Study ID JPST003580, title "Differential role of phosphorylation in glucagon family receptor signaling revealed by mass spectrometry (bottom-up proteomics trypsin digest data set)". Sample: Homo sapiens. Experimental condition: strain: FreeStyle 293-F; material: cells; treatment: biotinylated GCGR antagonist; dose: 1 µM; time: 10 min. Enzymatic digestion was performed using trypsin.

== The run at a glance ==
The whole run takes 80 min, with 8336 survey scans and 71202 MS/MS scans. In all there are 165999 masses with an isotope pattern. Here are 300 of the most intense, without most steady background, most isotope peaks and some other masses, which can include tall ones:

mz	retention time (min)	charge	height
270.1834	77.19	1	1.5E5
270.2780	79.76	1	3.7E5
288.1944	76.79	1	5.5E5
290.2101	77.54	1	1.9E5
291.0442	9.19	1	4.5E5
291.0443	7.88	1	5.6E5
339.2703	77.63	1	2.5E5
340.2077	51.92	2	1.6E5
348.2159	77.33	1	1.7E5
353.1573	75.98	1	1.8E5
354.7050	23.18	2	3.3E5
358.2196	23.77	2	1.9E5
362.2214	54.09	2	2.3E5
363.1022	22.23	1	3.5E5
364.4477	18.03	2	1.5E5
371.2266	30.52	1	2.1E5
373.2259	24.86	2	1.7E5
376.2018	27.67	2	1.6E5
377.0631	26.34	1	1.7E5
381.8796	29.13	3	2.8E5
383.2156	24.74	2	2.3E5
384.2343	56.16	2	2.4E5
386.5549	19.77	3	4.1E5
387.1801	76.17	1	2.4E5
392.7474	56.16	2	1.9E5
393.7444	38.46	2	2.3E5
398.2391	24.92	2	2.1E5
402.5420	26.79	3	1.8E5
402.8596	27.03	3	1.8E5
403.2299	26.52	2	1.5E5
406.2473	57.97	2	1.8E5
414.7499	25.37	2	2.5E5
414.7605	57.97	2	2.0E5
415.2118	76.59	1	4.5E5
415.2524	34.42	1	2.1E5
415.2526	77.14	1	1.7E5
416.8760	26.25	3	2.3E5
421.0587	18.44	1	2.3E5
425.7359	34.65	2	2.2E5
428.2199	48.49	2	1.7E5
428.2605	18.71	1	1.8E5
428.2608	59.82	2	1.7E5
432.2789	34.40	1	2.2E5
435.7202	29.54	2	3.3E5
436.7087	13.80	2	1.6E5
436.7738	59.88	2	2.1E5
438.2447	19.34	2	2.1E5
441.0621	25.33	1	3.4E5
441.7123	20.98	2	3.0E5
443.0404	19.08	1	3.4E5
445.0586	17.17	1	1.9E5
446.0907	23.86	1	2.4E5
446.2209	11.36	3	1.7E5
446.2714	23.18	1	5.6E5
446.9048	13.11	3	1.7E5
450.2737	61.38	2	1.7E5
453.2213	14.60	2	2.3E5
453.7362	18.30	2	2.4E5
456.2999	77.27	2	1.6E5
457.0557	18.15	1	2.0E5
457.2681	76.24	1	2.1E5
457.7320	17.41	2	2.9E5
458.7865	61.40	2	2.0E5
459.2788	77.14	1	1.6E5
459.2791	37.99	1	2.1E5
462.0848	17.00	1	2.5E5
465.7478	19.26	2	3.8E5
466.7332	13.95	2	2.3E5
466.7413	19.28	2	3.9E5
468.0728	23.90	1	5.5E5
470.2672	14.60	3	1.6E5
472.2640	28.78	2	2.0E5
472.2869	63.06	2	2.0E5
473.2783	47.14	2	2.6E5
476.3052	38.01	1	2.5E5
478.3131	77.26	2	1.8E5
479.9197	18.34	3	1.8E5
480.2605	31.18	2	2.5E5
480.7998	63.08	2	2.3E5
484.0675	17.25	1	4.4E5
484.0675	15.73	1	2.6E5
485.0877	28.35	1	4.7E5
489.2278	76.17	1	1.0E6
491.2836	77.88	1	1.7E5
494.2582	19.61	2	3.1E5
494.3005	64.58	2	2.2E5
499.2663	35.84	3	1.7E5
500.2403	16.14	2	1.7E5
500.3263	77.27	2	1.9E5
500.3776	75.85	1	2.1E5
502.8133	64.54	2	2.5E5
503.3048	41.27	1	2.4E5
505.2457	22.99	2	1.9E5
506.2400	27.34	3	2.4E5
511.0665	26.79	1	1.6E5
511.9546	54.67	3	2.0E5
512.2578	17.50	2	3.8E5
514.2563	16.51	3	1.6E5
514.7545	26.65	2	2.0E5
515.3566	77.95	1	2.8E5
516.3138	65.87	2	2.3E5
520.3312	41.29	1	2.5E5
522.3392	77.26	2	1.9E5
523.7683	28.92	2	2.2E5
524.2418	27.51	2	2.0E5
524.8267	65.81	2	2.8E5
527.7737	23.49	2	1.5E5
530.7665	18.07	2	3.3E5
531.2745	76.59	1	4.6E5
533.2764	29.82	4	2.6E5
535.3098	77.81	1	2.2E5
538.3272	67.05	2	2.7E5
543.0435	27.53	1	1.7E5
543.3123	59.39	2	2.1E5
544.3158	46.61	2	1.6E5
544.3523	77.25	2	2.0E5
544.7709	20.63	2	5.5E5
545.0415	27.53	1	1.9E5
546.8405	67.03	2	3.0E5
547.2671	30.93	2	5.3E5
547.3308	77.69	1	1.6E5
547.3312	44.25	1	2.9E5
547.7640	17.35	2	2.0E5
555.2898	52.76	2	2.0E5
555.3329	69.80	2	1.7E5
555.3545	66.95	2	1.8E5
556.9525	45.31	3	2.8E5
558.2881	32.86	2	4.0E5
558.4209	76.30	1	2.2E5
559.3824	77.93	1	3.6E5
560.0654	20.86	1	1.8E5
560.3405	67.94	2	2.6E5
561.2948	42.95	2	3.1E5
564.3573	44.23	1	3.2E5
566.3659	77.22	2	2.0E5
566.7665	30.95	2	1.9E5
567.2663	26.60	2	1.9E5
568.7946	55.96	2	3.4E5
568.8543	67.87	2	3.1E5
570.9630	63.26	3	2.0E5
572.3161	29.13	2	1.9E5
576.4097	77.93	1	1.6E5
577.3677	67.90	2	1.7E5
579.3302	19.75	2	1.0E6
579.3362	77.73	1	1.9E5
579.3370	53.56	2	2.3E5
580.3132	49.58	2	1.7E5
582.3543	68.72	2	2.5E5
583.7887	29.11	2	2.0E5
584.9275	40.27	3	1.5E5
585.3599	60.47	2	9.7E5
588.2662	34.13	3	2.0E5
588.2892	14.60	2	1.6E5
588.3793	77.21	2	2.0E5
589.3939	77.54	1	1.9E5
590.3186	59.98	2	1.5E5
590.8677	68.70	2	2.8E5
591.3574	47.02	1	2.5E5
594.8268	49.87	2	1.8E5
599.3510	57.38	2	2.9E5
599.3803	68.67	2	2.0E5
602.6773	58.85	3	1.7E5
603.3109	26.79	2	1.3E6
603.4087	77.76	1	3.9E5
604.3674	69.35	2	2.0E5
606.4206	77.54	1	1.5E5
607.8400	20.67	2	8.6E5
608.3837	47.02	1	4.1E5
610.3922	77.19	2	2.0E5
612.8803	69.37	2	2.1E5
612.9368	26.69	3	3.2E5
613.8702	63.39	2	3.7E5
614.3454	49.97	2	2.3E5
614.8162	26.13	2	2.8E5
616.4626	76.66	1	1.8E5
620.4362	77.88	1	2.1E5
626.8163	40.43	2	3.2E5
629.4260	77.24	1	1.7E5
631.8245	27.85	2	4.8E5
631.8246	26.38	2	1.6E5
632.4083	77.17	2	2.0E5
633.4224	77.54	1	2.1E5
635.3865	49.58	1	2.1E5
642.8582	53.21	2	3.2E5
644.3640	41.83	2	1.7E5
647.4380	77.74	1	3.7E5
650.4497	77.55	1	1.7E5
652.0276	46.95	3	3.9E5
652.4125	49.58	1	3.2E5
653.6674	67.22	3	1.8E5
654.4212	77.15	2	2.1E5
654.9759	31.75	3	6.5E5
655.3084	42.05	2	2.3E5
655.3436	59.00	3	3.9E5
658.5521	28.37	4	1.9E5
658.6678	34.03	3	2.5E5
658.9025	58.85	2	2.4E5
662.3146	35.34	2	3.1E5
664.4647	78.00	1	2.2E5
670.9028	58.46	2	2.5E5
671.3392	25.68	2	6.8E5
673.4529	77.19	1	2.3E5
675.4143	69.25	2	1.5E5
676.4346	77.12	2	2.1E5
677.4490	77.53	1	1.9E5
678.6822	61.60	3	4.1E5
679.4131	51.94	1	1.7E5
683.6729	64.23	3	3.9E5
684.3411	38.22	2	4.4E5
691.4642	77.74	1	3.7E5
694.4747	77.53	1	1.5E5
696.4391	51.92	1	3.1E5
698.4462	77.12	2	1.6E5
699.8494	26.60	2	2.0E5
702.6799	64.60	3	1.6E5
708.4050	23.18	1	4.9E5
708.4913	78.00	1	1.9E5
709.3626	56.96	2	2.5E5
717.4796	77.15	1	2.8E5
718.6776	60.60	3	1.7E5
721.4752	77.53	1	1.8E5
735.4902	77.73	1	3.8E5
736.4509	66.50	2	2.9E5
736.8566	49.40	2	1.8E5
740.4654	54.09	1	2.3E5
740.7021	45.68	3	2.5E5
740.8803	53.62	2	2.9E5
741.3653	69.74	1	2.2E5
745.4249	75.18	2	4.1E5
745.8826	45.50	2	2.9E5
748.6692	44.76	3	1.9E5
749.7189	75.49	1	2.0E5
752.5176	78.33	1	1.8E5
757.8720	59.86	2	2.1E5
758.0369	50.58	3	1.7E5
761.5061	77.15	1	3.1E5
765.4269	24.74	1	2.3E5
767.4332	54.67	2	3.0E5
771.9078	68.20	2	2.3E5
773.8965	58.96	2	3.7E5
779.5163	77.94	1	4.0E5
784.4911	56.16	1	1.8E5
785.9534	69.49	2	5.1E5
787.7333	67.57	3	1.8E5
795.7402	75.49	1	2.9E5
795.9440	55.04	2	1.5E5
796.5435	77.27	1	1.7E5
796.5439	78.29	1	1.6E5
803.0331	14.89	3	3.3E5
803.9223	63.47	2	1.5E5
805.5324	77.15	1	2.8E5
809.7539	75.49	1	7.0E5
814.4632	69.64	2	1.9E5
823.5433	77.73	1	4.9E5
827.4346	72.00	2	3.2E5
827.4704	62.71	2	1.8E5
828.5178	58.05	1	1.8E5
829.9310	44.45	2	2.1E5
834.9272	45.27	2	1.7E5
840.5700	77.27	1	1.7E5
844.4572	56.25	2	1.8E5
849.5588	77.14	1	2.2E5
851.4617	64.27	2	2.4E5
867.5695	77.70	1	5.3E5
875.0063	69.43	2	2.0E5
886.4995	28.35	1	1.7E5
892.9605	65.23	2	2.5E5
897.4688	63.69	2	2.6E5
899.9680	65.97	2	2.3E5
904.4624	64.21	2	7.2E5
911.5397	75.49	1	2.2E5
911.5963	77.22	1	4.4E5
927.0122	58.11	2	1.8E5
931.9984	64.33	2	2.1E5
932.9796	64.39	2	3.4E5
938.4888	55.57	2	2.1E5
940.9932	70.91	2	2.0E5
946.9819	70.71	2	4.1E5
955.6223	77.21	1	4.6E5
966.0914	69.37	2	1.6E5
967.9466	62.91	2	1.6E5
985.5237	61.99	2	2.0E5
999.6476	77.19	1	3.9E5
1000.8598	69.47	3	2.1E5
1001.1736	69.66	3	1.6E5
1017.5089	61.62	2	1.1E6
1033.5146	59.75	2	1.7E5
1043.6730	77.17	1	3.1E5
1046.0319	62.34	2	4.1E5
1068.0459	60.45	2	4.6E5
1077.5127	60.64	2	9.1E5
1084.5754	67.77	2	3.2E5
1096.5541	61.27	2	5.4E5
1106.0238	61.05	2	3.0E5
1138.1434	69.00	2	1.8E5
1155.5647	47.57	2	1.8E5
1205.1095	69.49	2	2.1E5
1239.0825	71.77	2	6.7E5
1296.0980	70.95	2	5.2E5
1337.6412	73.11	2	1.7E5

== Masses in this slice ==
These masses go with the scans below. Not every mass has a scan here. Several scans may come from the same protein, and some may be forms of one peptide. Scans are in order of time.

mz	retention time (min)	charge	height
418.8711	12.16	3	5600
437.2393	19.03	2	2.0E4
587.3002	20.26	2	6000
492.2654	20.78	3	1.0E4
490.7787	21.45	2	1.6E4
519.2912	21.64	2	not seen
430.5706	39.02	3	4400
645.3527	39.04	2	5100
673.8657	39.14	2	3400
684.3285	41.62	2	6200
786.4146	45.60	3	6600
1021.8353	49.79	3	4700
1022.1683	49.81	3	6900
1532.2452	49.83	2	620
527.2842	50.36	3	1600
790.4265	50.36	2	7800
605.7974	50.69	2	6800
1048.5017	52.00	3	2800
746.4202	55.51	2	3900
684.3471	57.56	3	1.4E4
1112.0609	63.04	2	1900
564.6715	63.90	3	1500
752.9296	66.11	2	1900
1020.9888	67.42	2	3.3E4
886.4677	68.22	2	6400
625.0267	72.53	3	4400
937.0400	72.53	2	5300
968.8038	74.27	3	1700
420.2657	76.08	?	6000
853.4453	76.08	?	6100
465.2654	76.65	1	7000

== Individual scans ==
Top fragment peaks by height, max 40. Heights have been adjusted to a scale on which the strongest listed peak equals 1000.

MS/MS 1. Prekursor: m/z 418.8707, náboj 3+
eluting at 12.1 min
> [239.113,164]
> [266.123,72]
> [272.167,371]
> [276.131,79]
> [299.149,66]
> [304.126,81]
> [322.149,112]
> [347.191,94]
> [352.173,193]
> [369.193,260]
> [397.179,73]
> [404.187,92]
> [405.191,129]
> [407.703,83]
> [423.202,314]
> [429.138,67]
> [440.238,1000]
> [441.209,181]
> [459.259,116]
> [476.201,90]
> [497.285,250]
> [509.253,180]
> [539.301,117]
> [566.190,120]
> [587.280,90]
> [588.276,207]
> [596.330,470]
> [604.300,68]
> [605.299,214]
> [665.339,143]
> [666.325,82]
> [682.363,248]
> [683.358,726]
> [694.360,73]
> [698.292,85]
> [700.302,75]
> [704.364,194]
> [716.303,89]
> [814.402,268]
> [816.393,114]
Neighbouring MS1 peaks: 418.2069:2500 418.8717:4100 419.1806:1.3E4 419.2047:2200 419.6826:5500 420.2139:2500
Peak identities: -
Leading candidate: no reliable match

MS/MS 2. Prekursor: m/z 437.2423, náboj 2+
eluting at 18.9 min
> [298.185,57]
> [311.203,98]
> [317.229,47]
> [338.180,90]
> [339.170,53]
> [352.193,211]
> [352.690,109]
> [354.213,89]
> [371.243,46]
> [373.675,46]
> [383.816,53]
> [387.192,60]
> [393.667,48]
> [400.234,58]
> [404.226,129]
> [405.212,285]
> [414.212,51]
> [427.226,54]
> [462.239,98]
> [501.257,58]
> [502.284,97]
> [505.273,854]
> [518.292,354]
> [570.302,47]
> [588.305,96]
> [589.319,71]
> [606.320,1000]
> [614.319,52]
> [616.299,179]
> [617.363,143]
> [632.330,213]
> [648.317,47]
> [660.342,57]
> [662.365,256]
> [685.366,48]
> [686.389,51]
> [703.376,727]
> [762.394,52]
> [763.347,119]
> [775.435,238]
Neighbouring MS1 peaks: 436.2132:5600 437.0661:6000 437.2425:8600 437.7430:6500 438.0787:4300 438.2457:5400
Peak identities: {"y3": 404.226, "y4": 505.273, "y5": 606.320, "y6": 703.376, "y6++": 352.193, "y5-H2O": 588.305, "y6-H2O": 685.366}
Leading candidate: GLPTTTQR
Estimated probability: 0.85
Next best: something else [0.15]

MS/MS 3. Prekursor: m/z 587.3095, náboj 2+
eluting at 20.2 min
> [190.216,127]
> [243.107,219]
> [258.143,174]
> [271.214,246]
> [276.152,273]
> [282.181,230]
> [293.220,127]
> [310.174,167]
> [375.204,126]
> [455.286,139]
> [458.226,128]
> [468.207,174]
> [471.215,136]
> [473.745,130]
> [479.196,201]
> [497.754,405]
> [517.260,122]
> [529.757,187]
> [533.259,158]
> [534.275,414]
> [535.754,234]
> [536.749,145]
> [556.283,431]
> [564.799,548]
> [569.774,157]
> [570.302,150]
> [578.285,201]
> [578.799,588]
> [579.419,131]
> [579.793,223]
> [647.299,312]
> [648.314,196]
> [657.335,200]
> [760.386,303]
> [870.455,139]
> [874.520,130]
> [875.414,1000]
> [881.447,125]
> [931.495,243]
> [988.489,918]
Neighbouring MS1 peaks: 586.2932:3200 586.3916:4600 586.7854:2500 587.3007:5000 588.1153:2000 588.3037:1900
Peak identities: {"y2": 276.152, "y4": 533.259, "y5": 647.299, "y6": 760.386, "y7": 875.414, "y8": 988.489, "y2-H2O": 258.143, "b2-NH3": 282.181, "b7-NH3": 881.447, "a2": 271.214, "p-NH3++": 578.799, "internal-NQ": 243.107}
Leading candidate: [Carbamidomethyl]-KLDLNQEEK
Estimated probability: 0.85
Next best: something else [0.15]

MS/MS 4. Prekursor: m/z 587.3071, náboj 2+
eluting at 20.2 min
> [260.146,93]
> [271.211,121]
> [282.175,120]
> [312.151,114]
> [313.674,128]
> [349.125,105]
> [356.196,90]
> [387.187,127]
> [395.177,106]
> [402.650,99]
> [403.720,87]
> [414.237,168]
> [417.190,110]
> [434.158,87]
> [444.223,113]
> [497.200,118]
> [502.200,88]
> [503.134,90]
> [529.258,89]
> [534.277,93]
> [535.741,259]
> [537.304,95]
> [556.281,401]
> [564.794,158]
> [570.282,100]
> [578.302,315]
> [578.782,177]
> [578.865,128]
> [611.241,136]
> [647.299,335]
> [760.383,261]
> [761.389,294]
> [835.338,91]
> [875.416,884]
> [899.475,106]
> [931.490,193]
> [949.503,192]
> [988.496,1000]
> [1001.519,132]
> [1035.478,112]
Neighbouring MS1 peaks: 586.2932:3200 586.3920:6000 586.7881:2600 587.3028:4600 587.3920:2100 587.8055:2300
The same precursor as scan 3 and at about the same time. Recurring here: scan 3's y5, y6, y7 and y8.
Peak identities: {"y5": 647.299, "y6": 760.383, "y7": 875.416, "y8": 988.496, "b3": 414.237, "y3-H2O": 387.187, "a2": 271.211, "p-H2O++": 578.302, "internal-LNQ": 356.196}
Leading candidate: [Carbamidomethyl]-KLDLNQEEK
Estimated probability: 0.85
Next best: something else [0.15]

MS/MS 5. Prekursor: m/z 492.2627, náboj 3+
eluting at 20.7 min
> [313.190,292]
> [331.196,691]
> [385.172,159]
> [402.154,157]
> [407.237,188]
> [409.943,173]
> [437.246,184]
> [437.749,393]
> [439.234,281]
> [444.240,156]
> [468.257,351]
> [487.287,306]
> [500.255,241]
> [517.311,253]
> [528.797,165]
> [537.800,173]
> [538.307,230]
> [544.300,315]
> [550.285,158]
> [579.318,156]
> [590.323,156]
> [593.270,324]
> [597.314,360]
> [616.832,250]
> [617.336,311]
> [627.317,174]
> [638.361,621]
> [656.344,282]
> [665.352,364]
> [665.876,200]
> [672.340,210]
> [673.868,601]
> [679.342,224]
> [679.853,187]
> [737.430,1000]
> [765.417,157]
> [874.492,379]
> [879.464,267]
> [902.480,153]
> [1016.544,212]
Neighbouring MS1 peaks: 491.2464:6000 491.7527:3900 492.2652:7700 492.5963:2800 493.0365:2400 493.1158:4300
Peak identities: {"y3": 331.196, "y4": 468.257, "y6": 638.361, "y7": 737.430, "y8": 874.492, "y8++": 437.749, "y9++": 487.287, "y10++": 537.800, "y12++": 616.832, "y13++": 673.868, "y3-H2O": 313.190, "y10-H2O++": 528.797, "y11-H2O++": 579.318, "y13-NH3++": 665.352, "internal-HVGI": 407.237, "y10++ M+1": 538.307, "y12++ M+1": 617.336}
Leading candidate: [Carbamidomethyl]-ANGTTVHVGIHPSK
Estimated probability: 0.85
Next best: something else [0.15]

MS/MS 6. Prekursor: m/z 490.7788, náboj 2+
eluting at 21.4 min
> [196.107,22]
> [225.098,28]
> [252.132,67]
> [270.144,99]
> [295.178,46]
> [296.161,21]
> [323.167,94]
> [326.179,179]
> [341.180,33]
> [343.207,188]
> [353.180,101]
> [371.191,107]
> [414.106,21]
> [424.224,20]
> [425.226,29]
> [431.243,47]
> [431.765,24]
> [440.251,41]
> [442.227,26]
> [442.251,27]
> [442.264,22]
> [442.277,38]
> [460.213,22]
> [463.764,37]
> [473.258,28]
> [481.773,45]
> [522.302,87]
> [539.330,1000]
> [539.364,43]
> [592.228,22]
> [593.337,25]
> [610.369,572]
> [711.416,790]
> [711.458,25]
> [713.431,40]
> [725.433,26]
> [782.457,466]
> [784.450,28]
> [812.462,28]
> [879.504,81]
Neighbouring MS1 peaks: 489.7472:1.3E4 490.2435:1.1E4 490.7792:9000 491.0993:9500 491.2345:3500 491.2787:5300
Peak identities: {"y3": 343.207, "y4": 442.277, "y5": 539.330, "y6": 610.369, "y7": 711.416, "y8": 782.457, "y9": 879.504, "y9++": 440.251, "b3": 270.144, "b4": 371.191, "b5": 442.227, "y3-NH3": 326.179, "y5-NH3": 522.302, "y6-NH3": 593.337, "y9-H2O++": 431.243, "b3-H2O": 252.132, "b4-H2O": 353.180, "b5-H2O": 424.224, "p-H2O++": 481.773, "internal-PATA": 341.180}
Leading candidate: TPATAPVPAR
Estimated probability: 0.99

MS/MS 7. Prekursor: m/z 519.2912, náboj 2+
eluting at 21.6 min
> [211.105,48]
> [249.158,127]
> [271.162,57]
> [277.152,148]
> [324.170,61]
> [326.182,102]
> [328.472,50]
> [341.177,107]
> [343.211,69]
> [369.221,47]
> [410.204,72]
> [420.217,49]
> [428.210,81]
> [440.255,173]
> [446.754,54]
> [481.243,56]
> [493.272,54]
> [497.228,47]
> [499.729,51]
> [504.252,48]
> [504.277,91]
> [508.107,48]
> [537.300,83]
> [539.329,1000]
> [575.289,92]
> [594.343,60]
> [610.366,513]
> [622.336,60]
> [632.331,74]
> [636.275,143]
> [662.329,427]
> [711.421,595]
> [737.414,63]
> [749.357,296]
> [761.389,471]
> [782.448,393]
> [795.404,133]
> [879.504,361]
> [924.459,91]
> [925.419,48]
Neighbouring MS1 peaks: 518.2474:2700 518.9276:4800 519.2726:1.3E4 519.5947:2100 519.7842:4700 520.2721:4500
Relative to scan 6, the neutral mass is about 57.02 Da heavier. Shared peaks include scan 6's y3, y5, y6, y7, y8, y9 and y9++. Shifted by that mass: that scan's b4 to 428.210.
Peak identities: {"y3": 343.211, "y5": 539.329, "y6": 610.366, "y7": 711.421, "y8": 782.448, "y9": 879.504, "y9++": 440.255, "b4": 428.210, "y3-NH3": 326.182, "b4-H2O": 410.204, "b5-H2O": 481.243, "internal-PATAPV": 537.300}
Leading candidate: [Carbamidomethyl]-TPATAPVPAR
Estimated probability: 0.85
Next best: something else [0.15]

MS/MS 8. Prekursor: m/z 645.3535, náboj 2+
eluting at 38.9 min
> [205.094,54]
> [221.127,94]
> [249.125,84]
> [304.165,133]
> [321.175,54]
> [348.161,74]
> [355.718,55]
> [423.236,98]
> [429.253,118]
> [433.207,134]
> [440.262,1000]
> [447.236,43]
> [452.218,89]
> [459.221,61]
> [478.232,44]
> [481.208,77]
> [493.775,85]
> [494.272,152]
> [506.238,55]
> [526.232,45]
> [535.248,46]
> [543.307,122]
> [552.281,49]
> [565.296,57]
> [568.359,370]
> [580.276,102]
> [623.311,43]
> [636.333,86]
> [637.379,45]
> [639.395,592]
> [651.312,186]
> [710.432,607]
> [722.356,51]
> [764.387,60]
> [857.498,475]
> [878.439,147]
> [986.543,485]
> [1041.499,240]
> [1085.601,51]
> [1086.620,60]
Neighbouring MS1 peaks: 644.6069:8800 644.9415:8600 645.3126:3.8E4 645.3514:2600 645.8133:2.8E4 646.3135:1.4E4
Peak identities: {"y4": 440.262, "y5": 568.359, "y6": 639.395, "y7": 710.432, "y7++": 355.718, "y8": 857.498, "y8++": 429.253, "y9": 986.543, "y9++": 493.775, "y10": 1085.601, "y10++": 543.307, "b2": 205.094, "b3": 304.165, "b4": 433.207, "b5": 580.276, "b6": 651.312, "b7": 722.356, "y4-NH3": 423.236, "a5": 552.281}
Leading candidate: GFVEFAAKPPAR
Estimated probability: 0.99
Looks chimeric with: TFYNQAIMSSK [z=2] - b2 249.125, y3 321.175, y4 452.218, b4 526.232, y6 636.333, y8 878.439, y9 1041.499

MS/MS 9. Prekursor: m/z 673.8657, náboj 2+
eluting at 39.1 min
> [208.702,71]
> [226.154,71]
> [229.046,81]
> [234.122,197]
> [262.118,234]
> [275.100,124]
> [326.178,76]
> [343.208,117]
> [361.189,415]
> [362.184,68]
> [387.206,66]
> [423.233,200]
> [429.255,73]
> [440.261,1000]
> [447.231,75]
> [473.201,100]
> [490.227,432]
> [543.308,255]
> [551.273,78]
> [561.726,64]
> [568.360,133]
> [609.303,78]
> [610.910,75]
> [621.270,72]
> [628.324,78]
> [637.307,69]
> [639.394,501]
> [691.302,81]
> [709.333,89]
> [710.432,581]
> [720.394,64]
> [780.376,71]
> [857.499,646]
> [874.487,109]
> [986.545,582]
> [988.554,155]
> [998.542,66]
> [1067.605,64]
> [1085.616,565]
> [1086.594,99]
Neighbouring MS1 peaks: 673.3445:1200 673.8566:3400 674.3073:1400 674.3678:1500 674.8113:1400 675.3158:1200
Relative to scan 8, the neutral mass is about 57.02 Da heavier. Recurring here: that scan's y5, y6, y7, y8, y8++, y9, y10 and y10++. Shifted by that mass: scan 8's b2 to 262.118, b3 to 361.189, b4 to 490.227, b5 to 637.307.
Peak identities: {"y3": 343.208, "y4": 440.261, "y5": 568.360, "y6": 639.394, "y7": 710.432, "y8": 857.499, "y8++": 429.255, "y9": 986.545, "y10": 1085.616, "y10++": 543.308, "b2": 262.118, "b3": 361.189, "b4": 490.227, "b5": 637.307, "y3-NH3": 326.178, "y4-NH3": 423.233, "y10-H2O": 1067.605, "a2": 234.122, "a5": 609.303, "internal-KP": 226.154}
Leading candidate: [Carbamidomethyl]-GFVEFAAKPPAR
Estimated probability: 0.75
Next best: something else [0.25]

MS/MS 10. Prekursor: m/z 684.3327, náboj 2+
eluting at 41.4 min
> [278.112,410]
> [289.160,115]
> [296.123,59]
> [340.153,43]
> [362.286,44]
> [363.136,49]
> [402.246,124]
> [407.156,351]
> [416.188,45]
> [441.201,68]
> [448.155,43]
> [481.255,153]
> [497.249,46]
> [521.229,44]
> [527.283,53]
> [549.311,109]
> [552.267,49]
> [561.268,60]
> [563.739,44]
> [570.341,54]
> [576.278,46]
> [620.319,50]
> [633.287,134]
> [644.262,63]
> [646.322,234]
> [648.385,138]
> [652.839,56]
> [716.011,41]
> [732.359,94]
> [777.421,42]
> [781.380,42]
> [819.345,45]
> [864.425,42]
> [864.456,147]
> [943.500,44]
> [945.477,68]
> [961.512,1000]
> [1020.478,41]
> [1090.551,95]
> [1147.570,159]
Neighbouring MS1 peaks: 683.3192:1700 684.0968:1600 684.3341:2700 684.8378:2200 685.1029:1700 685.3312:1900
Peak identities: {"y2": 289.160, "y3": 402.246, "y4": 549.311, "y5": 648.385, "y6": 777.421, "y7": 864.456, "y8": 961.512, "y8++": 481.255, "y9": 1090.551, "y10": 1147.570, "b2": 278.112, "b3": 407.156, "b7": 819.345, "y8-H2O": 943.500}
Leading candidate: [Carbamidomethyl]-YGEPSEVFINR
Estimated probability: 0.90

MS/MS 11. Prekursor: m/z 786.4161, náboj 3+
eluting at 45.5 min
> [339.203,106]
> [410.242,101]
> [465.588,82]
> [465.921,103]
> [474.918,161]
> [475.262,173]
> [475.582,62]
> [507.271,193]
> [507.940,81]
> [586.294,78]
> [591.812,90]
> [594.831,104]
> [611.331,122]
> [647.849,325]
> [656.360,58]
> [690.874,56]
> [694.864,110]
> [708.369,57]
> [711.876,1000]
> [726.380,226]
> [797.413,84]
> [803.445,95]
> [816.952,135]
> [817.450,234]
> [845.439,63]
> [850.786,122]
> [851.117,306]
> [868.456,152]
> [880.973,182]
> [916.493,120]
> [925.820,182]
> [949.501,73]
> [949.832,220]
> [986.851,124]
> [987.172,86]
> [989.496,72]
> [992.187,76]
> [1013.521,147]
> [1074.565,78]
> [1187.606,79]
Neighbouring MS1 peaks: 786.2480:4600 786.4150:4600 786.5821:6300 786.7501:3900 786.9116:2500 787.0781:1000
Peak identities: {"y7": 949.501, "y7++": 475.262, "y11++": 694.864, "b4": 410.242}
Leading candidate: QPAIISQLDPVNERMLNM[Oxidation]IR isolated at M+3
Estimated probability: 0.15
Next best: QPAIISQLDPVNERM[Oxidation]LNMIR isolated at M+3 [0.15]; something else [0.70]

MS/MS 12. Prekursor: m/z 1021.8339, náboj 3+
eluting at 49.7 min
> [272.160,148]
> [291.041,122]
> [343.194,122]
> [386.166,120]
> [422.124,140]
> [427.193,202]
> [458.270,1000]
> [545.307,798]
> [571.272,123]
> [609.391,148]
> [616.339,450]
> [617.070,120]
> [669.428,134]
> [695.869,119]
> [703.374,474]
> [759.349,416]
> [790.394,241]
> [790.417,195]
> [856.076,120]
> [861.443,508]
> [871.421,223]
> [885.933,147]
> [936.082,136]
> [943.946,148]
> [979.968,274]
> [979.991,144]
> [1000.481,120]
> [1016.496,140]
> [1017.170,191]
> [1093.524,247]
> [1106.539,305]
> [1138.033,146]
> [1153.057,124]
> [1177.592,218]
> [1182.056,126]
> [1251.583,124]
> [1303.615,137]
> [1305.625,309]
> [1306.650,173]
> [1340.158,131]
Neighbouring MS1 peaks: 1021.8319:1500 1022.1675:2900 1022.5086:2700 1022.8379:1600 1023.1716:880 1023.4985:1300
Peak identities: {"y4": 458.270, "y5": 545.307, "y6": 616.339, "y7": 703.374, "y8": 790.394, "y9": 861.443, "y12": 1106.539, "y13": 1177.592, "y14": 1305.625, "y25++": 1153.057, "y29++": 1340.158, "b8": 759.349, "internal-VTA": 272.160, "internal-TLQ": 343.194, "internal-PVTASD": 571.272}
Leading candidate: TSPVTASDPAGPSYAAATLQASSAASSASPVSR
Estimated probability: 0.90

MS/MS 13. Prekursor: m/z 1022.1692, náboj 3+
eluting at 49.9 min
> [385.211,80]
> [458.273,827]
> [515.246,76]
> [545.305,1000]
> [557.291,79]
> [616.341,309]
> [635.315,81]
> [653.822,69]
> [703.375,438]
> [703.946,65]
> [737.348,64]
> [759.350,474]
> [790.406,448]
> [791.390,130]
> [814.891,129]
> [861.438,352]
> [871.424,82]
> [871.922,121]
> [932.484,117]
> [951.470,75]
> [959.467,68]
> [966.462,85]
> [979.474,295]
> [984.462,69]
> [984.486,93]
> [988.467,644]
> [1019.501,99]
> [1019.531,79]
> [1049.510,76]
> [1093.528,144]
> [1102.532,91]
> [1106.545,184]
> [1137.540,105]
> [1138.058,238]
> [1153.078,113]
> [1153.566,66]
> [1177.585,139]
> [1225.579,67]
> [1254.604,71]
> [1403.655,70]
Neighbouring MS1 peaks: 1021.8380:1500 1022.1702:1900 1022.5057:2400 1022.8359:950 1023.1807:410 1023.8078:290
Peak identities: {"y4": 458.273, "y5": 545.305, "y6": 616.341, "y7": 703.375, "y8": 790.406, "y9": 861.438, "y10": 932.484, "y11": 1019.501, "y12": 1106.545, "y13": 1177.585, "y25++": 1153.078, "b4": 385.211, "b6": 557.291, "b8": 759.350, "b11": 984.462, "b11-H2O": 966.462}
Leading candidate: TSPVTASDPAGPSYAAATLQASSAASSASPVSR isolated at M+1
Estimated probability: 0.90

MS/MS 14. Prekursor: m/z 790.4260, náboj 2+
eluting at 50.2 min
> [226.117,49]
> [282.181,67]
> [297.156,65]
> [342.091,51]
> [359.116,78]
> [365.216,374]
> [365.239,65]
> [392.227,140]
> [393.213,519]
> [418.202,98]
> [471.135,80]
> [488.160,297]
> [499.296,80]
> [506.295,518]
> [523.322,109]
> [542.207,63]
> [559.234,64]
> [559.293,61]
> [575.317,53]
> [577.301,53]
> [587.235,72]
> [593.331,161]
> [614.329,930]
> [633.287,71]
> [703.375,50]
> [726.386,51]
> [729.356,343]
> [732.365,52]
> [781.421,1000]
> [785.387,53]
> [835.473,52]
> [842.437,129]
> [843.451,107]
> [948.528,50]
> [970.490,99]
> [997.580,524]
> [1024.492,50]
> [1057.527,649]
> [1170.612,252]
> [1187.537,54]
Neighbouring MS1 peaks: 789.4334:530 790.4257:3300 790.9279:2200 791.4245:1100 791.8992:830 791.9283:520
Peak identities: {"y3": 418.202, "y5": 614.329, "y6": 729.356, "y7": 842.437, "y8": 970.490, "y9": 1057.527, "y10": 1170.612, "y13++": 726.386, "b2": 226.117, "b3": 297.156, "b5": 523.322, "y10-NH3++": 577.301, "b4-H2O": 392.227, "b4-NH3": 393.213, "b5-NH3": 506.295, "b6-NH3": 593.331, "b9-H2O": 948.528, "p-H2O++": 781.421, "internal-PAI": 282.181}
Leading candidate: QPAIISQLDPVNER
Estimated probability: 0.99

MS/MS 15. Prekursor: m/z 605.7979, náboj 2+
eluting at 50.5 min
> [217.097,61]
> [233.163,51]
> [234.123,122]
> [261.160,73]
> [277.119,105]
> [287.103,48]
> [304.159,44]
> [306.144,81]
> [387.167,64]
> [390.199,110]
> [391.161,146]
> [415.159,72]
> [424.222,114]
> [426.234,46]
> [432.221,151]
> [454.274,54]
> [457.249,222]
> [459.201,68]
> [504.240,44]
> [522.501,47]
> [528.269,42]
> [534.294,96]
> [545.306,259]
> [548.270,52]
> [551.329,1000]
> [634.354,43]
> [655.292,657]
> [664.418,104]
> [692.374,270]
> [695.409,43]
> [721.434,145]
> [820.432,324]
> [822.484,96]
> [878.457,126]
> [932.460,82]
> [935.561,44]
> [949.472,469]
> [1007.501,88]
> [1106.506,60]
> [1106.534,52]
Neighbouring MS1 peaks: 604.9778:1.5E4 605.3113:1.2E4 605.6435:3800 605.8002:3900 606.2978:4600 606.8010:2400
Peak identities: {"y2": 304.159, "y3": 432.221, "y4": 545.306, "y5": 692.374, "y6": 820.432, "y7": 949.472, "b3": 391.161, "a2": 234.123}
Leading candidate: NFEQFLQER
Estimated probability: 0.99

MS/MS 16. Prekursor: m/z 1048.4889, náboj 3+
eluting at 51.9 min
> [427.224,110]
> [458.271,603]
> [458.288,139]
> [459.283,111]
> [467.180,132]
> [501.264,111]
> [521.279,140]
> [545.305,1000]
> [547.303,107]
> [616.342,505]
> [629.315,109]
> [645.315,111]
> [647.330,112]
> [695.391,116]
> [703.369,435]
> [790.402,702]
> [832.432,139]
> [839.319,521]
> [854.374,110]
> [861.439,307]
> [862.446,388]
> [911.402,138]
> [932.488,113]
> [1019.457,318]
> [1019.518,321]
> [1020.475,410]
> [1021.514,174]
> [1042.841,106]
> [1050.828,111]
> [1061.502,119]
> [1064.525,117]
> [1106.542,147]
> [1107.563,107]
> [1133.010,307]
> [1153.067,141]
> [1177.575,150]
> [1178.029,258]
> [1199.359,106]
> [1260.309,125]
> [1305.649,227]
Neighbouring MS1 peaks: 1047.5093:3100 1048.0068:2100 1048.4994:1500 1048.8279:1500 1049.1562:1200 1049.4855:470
Relative to scan 12, the neutral mass is about 79.97 Da heavier. Shared peaks include that scan's y6, y7, y8, y9, y12, y13, y14 and y25++. Shifted by that mass: scan 12's b8 to 839.319.
Peak identities: {"y4": 458.271, "y5": 545.305, "y6": 616.342, "y7": 703.369, "y8": 790.402, "y9": 861.439, "y10": 932.488, "y11": 1019.518, "y12": 1106.542, "y13": 1177.575, "y14": 1305.649, "y25++": 1153.067, "b8": 839.319, "y11-H2O++": 501.264}
Leading candidate: TS[Phospho]PVTASDPAGPSYAAATLQASSAASSASPVSR
Estimated probability: 0.65
Next best: TSPVT[Phospho]ASDPAGPSYAAATLQASSAASSASPVSR [0.10]; TSPVTAS[Phospho]DPAGPSYAAATLQASSAASSASPVSR [0.05]; T[Phospho]SPVTASDPAGPSYAAATLQASSAASSASPVSR [0.05]

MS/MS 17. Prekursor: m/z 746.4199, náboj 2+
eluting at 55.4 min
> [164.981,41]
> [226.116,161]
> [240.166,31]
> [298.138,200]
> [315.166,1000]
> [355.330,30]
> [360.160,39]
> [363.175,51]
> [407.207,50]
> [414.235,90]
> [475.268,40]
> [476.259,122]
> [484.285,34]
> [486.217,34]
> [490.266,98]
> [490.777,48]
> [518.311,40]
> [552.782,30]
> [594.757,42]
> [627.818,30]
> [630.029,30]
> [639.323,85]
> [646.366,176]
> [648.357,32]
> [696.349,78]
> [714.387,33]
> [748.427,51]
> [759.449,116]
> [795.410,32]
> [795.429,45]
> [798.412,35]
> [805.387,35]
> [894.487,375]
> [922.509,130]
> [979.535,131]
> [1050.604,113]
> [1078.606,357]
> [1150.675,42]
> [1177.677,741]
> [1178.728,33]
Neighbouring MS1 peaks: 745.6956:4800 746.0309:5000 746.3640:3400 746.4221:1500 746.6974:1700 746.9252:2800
Peak identities: {"y3": 315.166, "y4": 414.235, "b4": 518.311, "b5": 646.366, "b6": 759.449, "b7": 922.509, "b8": 979.535, "b8++": 490.266, "b9": 1078.606, "b10": 1177.677, "y3-NH3": 298.138, "a9": 1050.604, "internal-PHQ": 363.175, "internal-LPHQ": 476.259, "internal-PHQLY": 639.323, "internal-PHQLYG": 696.349}
Leading candidate: [Carbamidomethyl]-LLPHQLYGVVPQA
Estimated probability: 0.60
Next best: LLPH[Carbamidomethyl]QLYGVVPQA [0.10]; something else [0.30]

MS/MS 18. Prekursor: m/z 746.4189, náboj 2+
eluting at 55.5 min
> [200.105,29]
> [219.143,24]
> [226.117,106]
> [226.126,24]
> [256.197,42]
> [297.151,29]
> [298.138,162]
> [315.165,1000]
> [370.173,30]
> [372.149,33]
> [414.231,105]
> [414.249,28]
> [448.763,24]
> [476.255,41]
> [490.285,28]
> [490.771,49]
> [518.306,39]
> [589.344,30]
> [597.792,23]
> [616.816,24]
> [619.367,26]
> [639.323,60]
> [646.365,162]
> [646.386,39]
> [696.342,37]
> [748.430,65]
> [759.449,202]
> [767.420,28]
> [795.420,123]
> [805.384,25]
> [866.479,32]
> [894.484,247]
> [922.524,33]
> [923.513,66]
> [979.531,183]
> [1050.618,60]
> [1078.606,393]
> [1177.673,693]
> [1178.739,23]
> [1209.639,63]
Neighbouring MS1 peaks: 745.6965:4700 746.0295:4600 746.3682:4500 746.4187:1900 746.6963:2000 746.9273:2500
Peak identities: {"y3": 315.165, "y4": 414.231, "b4": 518.306, "b5": 646.365, "b6": 759.449, "b7": 922.524, "b8": 979.531, "b9": 1078.606, "b10": 1177.673, "b10++": 589.344, "y3-NH3": 298.138, "a2": 256.197, "internal-PQ": 226.117, "internal-PHQLY": 639.323, "internal-PHQLYG": 696.342}
Leading candidate: [Carbamidomethyl]-LLPHQLYGVVPQA
Estimated probability: 0.65
Next best: LLPH[Carbamidomethyl]QLYGVVPQA [0.05]; something else [0.30]

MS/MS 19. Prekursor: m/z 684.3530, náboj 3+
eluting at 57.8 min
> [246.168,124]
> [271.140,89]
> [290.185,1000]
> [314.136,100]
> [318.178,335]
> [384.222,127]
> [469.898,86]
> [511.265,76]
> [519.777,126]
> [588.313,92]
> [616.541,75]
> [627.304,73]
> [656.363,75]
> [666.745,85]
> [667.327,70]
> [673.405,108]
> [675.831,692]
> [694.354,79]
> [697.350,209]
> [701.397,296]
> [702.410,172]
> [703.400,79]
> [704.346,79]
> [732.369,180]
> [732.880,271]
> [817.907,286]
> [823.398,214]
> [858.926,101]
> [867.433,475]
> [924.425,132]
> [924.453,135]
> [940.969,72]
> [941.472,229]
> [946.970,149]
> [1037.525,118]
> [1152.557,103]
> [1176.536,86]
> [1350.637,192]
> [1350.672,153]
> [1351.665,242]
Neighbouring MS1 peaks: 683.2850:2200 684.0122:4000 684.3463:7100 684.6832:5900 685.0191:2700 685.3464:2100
Peak identities: {"y5": 694.354, "y6": 823.398, "y7": 924.453, "y8": 1037.525, "y9": 1152.557, "y10++": 627.304, "y11": 1350.637, "y11++": 675.831, "y12++": 732.369, "y14++": 817.907, "y15++": 867.433, "y16++": 940.969, "b2": 318.178, "b5": 588.313, "b6": 701.397, "y11-NH3++": 667.327, "y15-NH3++": 858.926, "a2": 290.185, "a6": 673.405, "internal-VGN": 271.140, "internal-PTD": 314.136, "internal-VGNL": 384.222}
Leading candidate: [Carbamidomethyl]-LFVGNLPTDITEEDFKR
Estimated probability: 0.80
Next best: something else [0.20]

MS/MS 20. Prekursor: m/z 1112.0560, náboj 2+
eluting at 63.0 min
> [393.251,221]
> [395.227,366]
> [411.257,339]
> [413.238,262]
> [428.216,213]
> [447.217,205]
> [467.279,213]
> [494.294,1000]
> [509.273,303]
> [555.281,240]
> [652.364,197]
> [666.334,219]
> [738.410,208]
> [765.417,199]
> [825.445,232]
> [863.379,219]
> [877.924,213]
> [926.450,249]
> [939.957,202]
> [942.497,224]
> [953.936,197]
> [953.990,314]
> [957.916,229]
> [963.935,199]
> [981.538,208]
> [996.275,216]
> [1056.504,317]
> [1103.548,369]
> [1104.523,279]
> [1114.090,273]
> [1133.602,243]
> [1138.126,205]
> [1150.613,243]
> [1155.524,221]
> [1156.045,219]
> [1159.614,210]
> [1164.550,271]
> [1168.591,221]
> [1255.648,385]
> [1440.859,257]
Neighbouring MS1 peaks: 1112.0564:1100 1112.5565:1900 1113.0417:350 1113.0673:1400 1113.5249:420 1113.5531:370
Peak identities: {"y3": 393.251, "y4": 494.294, "y7": 825.445, "b3": 413.238, "y18-NH3++": 953.990, "b3-H2O": 395.227, "b6-H2O": 666.334, "b7-H2O": 765.417, "b11-H2O": 1150.613, "p-NH3++": 1103.548}
Leading candidate: [Carbamidomethyl]-EILVGDVGQTVDDPYATFVK
Estimated probability: 0.30
Next best: something else [0.70]

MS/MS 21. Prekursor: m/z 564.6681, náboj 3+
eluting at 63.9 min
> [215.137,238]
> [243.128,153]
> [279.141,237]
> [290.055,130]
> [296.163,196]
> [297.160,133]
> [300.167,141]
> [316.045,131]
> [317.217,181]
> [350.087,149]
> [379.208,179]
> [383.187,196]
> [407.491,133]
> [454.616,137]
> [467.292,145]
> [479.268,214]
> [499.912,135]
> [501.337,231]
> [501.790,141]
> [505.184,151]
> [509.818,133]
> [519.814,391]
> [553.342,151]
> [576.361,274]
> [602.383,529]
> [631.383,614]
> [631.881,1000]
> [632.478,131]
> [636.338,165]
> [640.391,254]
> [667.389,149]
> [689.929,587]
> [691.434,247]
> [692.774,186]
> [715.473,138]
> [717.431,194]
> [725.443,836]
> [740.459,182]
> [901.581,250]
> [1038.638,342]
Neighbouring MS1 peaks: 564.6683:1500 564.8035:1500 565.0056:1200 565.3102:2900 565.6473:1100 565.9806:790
Peak identities: {"y3": 317.217, "y5": 501.337, "y6": 602.383, "y7": 715.473, "y9": 901.581, "y10": 1038.638, "y10++": 519.814, "y11++": 576.361, "y12++": 640.391, "y13++": 689.929, "y14++": 725.443, "y12-H2O++": 631.383, "y12-NH3++": 631.881, "b3-H2O": 296.163, "a2": 215.137, "internal-QIH": 379.208}
Leading candidate: EIAVQIHSVITAIGIK
Estimated probability: 0.90

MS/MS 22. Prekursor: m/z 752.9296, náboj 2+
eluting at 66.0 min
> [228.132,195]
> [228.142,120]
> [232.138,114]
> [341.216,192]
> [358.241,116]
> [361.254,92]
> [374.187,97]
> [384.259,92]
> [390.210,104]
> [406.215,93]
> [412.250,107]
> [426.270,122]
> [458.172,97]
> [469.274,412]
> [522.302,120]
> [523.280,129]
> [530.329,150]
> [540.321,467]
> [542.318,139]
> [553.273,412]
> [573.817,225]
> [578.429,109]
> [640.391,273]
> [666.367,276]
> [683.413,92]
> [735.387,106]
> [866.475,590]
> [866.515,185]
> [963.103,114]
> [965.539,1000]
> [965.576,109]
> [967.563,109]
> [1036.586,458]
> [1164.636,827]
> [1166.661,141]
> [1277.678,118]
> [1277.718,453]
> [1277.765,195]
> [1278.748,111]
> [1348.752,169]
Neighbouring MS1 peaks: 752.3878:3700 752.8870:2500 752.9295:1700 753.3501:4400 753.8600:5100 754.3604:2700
Peak identities: -
Leading candidate: no reliable match

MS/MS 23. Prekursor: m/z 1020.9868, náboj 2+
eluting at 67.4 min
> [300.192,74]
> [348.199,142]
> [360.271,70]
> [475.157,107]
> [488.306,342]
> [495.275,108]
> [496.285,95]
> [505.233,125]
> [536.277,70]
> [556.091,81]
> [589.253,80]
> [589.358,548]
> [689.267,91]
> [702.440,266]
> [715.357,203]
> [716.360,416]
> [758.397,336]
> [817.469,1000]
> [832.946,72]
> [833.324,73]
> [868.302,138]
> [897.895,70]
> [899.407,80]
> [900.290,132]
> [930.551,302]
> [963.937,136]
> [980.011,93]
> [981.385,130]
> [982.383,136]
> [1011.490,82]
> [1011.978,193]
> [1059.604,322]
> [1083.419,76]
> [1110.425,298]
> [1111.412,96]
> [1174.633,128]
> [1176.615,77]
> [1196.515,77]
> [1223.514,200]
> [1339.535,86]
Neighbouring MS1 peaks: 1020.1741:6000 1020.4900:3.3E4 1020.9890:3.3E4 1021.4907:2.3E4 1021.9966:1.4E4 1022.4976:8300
Peak identities: {"y9": 1059.604, "y10": 1174.633, "b8": 982.383, "b9": 1110.425, "p-H2O++": 1011.978}
Leading candidate: QFPEDYSDQEVLQTLTK
Estimated probability: 0.55
Next best: something else [0.45]

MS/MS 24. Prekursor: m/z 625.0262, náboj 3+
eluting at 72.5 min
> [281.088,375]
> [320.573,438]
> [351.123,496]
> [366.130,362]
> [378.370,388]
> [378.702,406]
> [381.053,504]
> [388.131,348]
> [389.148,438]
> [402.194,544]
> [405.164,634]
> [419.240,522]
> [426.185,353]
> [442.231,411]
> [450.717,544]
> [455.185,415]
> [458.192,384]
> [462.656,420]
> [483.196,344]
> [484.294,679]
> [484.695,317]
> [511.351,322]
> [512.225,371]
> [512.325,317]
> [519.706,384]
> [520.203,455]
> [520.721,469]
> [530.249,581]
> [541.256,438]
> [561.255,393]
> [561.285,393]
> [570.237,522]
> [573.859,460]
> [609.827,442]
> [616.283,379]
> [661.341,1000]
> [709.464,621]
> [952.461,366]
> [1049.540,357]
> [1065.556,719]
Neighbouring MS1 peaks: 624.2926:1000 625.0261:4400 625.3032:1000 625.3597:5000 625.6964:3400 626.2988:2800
Peak identities: {"y3": 419.240, "y5": 661.341, "y8": 952.461, "y9": 1065.556, "b7": 709.464}
Leading candidate: ILQGVVVVLSGFQNPFR
Estimated probability: 0.90

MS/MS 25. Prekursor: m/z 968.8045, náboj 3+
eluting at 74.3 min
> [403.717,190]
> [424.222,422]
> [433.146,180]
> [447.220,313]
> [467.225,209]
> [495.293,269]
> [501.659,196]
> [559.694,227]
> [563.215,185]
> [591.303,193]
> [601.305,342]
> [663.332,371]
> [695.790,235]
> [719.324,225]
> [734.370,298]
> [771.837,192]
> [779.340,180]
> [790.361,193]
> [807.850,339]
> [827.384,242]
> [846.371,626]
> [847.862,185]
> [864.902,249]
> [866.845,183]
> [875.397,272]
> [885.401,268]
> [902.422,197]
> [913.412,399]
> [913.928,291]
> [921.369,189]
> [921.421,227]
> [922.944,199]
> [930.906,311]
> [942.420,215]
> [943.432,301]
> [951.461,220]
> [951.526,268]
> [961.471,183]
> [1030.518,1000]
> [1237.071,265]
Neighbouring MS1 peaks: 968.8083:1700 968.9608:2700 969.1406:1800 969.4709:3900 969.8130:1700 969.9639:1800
Peak identities: {"y4": 447.220, "y9": 1030.518, "b3": 424.222}
Leading candidate: IFYVGDAIC[Carbamidomethyl]TIAAATC[Carbamidomethyl]FPEPFINEGK
Estimated probability: 0.55
Next best: something else [0.45]

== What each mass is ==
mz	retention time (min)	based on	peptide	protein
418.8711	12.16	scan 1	unknown	-
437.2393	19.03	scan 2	GLPTTTQR	PABPC4 (or a close relative)
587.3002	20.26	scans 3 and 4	[Carbamidomethyl]-KLDLNQEEK	XRCC1
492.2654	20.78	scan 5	[Carbamidomethyl]-ANGTTVHVGIHPSK	RPL26L1 (or a close relative)
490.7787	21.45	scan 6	TPATAPVPAR	XRCC1
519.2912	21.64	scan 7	[Carbamidomethyl]-TPATAPVPAR	XRCC1
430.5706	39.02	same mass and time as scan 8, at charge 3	GFVEFAAKPPAR	PSPC1
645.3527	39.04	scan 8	GFVEFAAKPPAR	PSPC1
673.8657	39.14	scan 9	[Carbamidomethyl]-GFVEFAAKPPAR (uncertain)	PSPC1, if the peptide is right
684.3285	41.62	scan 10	[Carbamidomethyl]-YGEPSEVFINR	PSPC1
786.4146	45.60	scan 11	QPAIISQLDPVNERMLNM[Oxidation]IR isolated at M+3 (only a guess)	DHX9, if the peptide is right
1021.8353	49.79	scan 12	TSPVTASDPAGPSYAAATLQASSAASSASPVSR	XRCC1
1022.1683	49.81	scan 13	TSPVTASDPAGPSYAAATLQASSAASSASPVSR isolated at M+1	XRCC1
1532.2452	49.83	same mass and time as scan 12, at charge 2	TSPVTASDPAGPSYAAATLQASSAASSASPVSR	XRCC1
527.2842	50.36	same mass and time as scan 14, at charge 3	QPAIISQLDPVNER	DHX9
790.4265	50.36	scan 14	QPAIISQLDPVNER	DHX9
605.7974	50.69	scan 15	NFEQFLQER	RPL22
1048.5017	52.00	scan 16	TS[Phospho]PVTASDPAGPSYAAATLQASSAASSASPVSR (site uncertain)	XRCC1
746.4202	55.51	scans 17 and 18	[Carbamidomethyl]-LLPHQLYGVVPQA (uncertain)	XRCC1, if the peptide is right
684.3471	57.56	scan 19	[Carbamidomethyl]-LFVGNLPTDITEEDFKR (uncertain)	PSPC1, if the peptide is right
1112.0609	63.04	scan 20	[Carbamidomethyl]-EILVGDVGQTVDDPYATFVK (only a guess)	CFL1, if the peptide is right
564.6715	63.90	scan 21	EIAVQIHSVITAIGIK	DDX20
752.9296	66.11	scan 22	unknown	-
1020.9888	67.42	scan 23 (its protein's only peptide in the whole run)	QFPEDYSDQEVLQTLTK (uncertain)	DENND1A, if the peptide is right (rests on one peptide)
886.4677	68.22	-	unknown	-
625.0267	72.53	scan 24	ILQGVVVVLSGFQNPFR	XRCC1
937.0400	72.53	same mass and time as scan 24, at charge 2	ILQGVVVVLSGFQNPFR	XRCC1
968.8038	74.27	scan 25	IFYVGDAIC[Carbamidomethyl]TIAAATC[Carbamidomethyl]FPEPFINEGK (uncertain)	DHX9, if the peptide is right
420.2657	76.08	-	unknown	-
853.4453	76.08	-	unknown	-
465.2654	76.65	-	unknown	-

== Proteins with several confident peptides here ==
- Scans 3, 4, 6, 7, 12, 13, 16 and 24: 4 peptides of DNA repair protein XRCC1 (XRCC1, P18887). These scans cover residues 198-230, 247-255, 281-290 and 319-335 of its 633 residues. Scans 17 and 18 may belong here too.
- Scans 8 and 10: 2 peptides of Paraspeckle component 1 (PSPC1, Q8WXF1). These scans cover residues 105-115 and 199-210 of its 523 residues. Scans 9 and 19 may belong here too.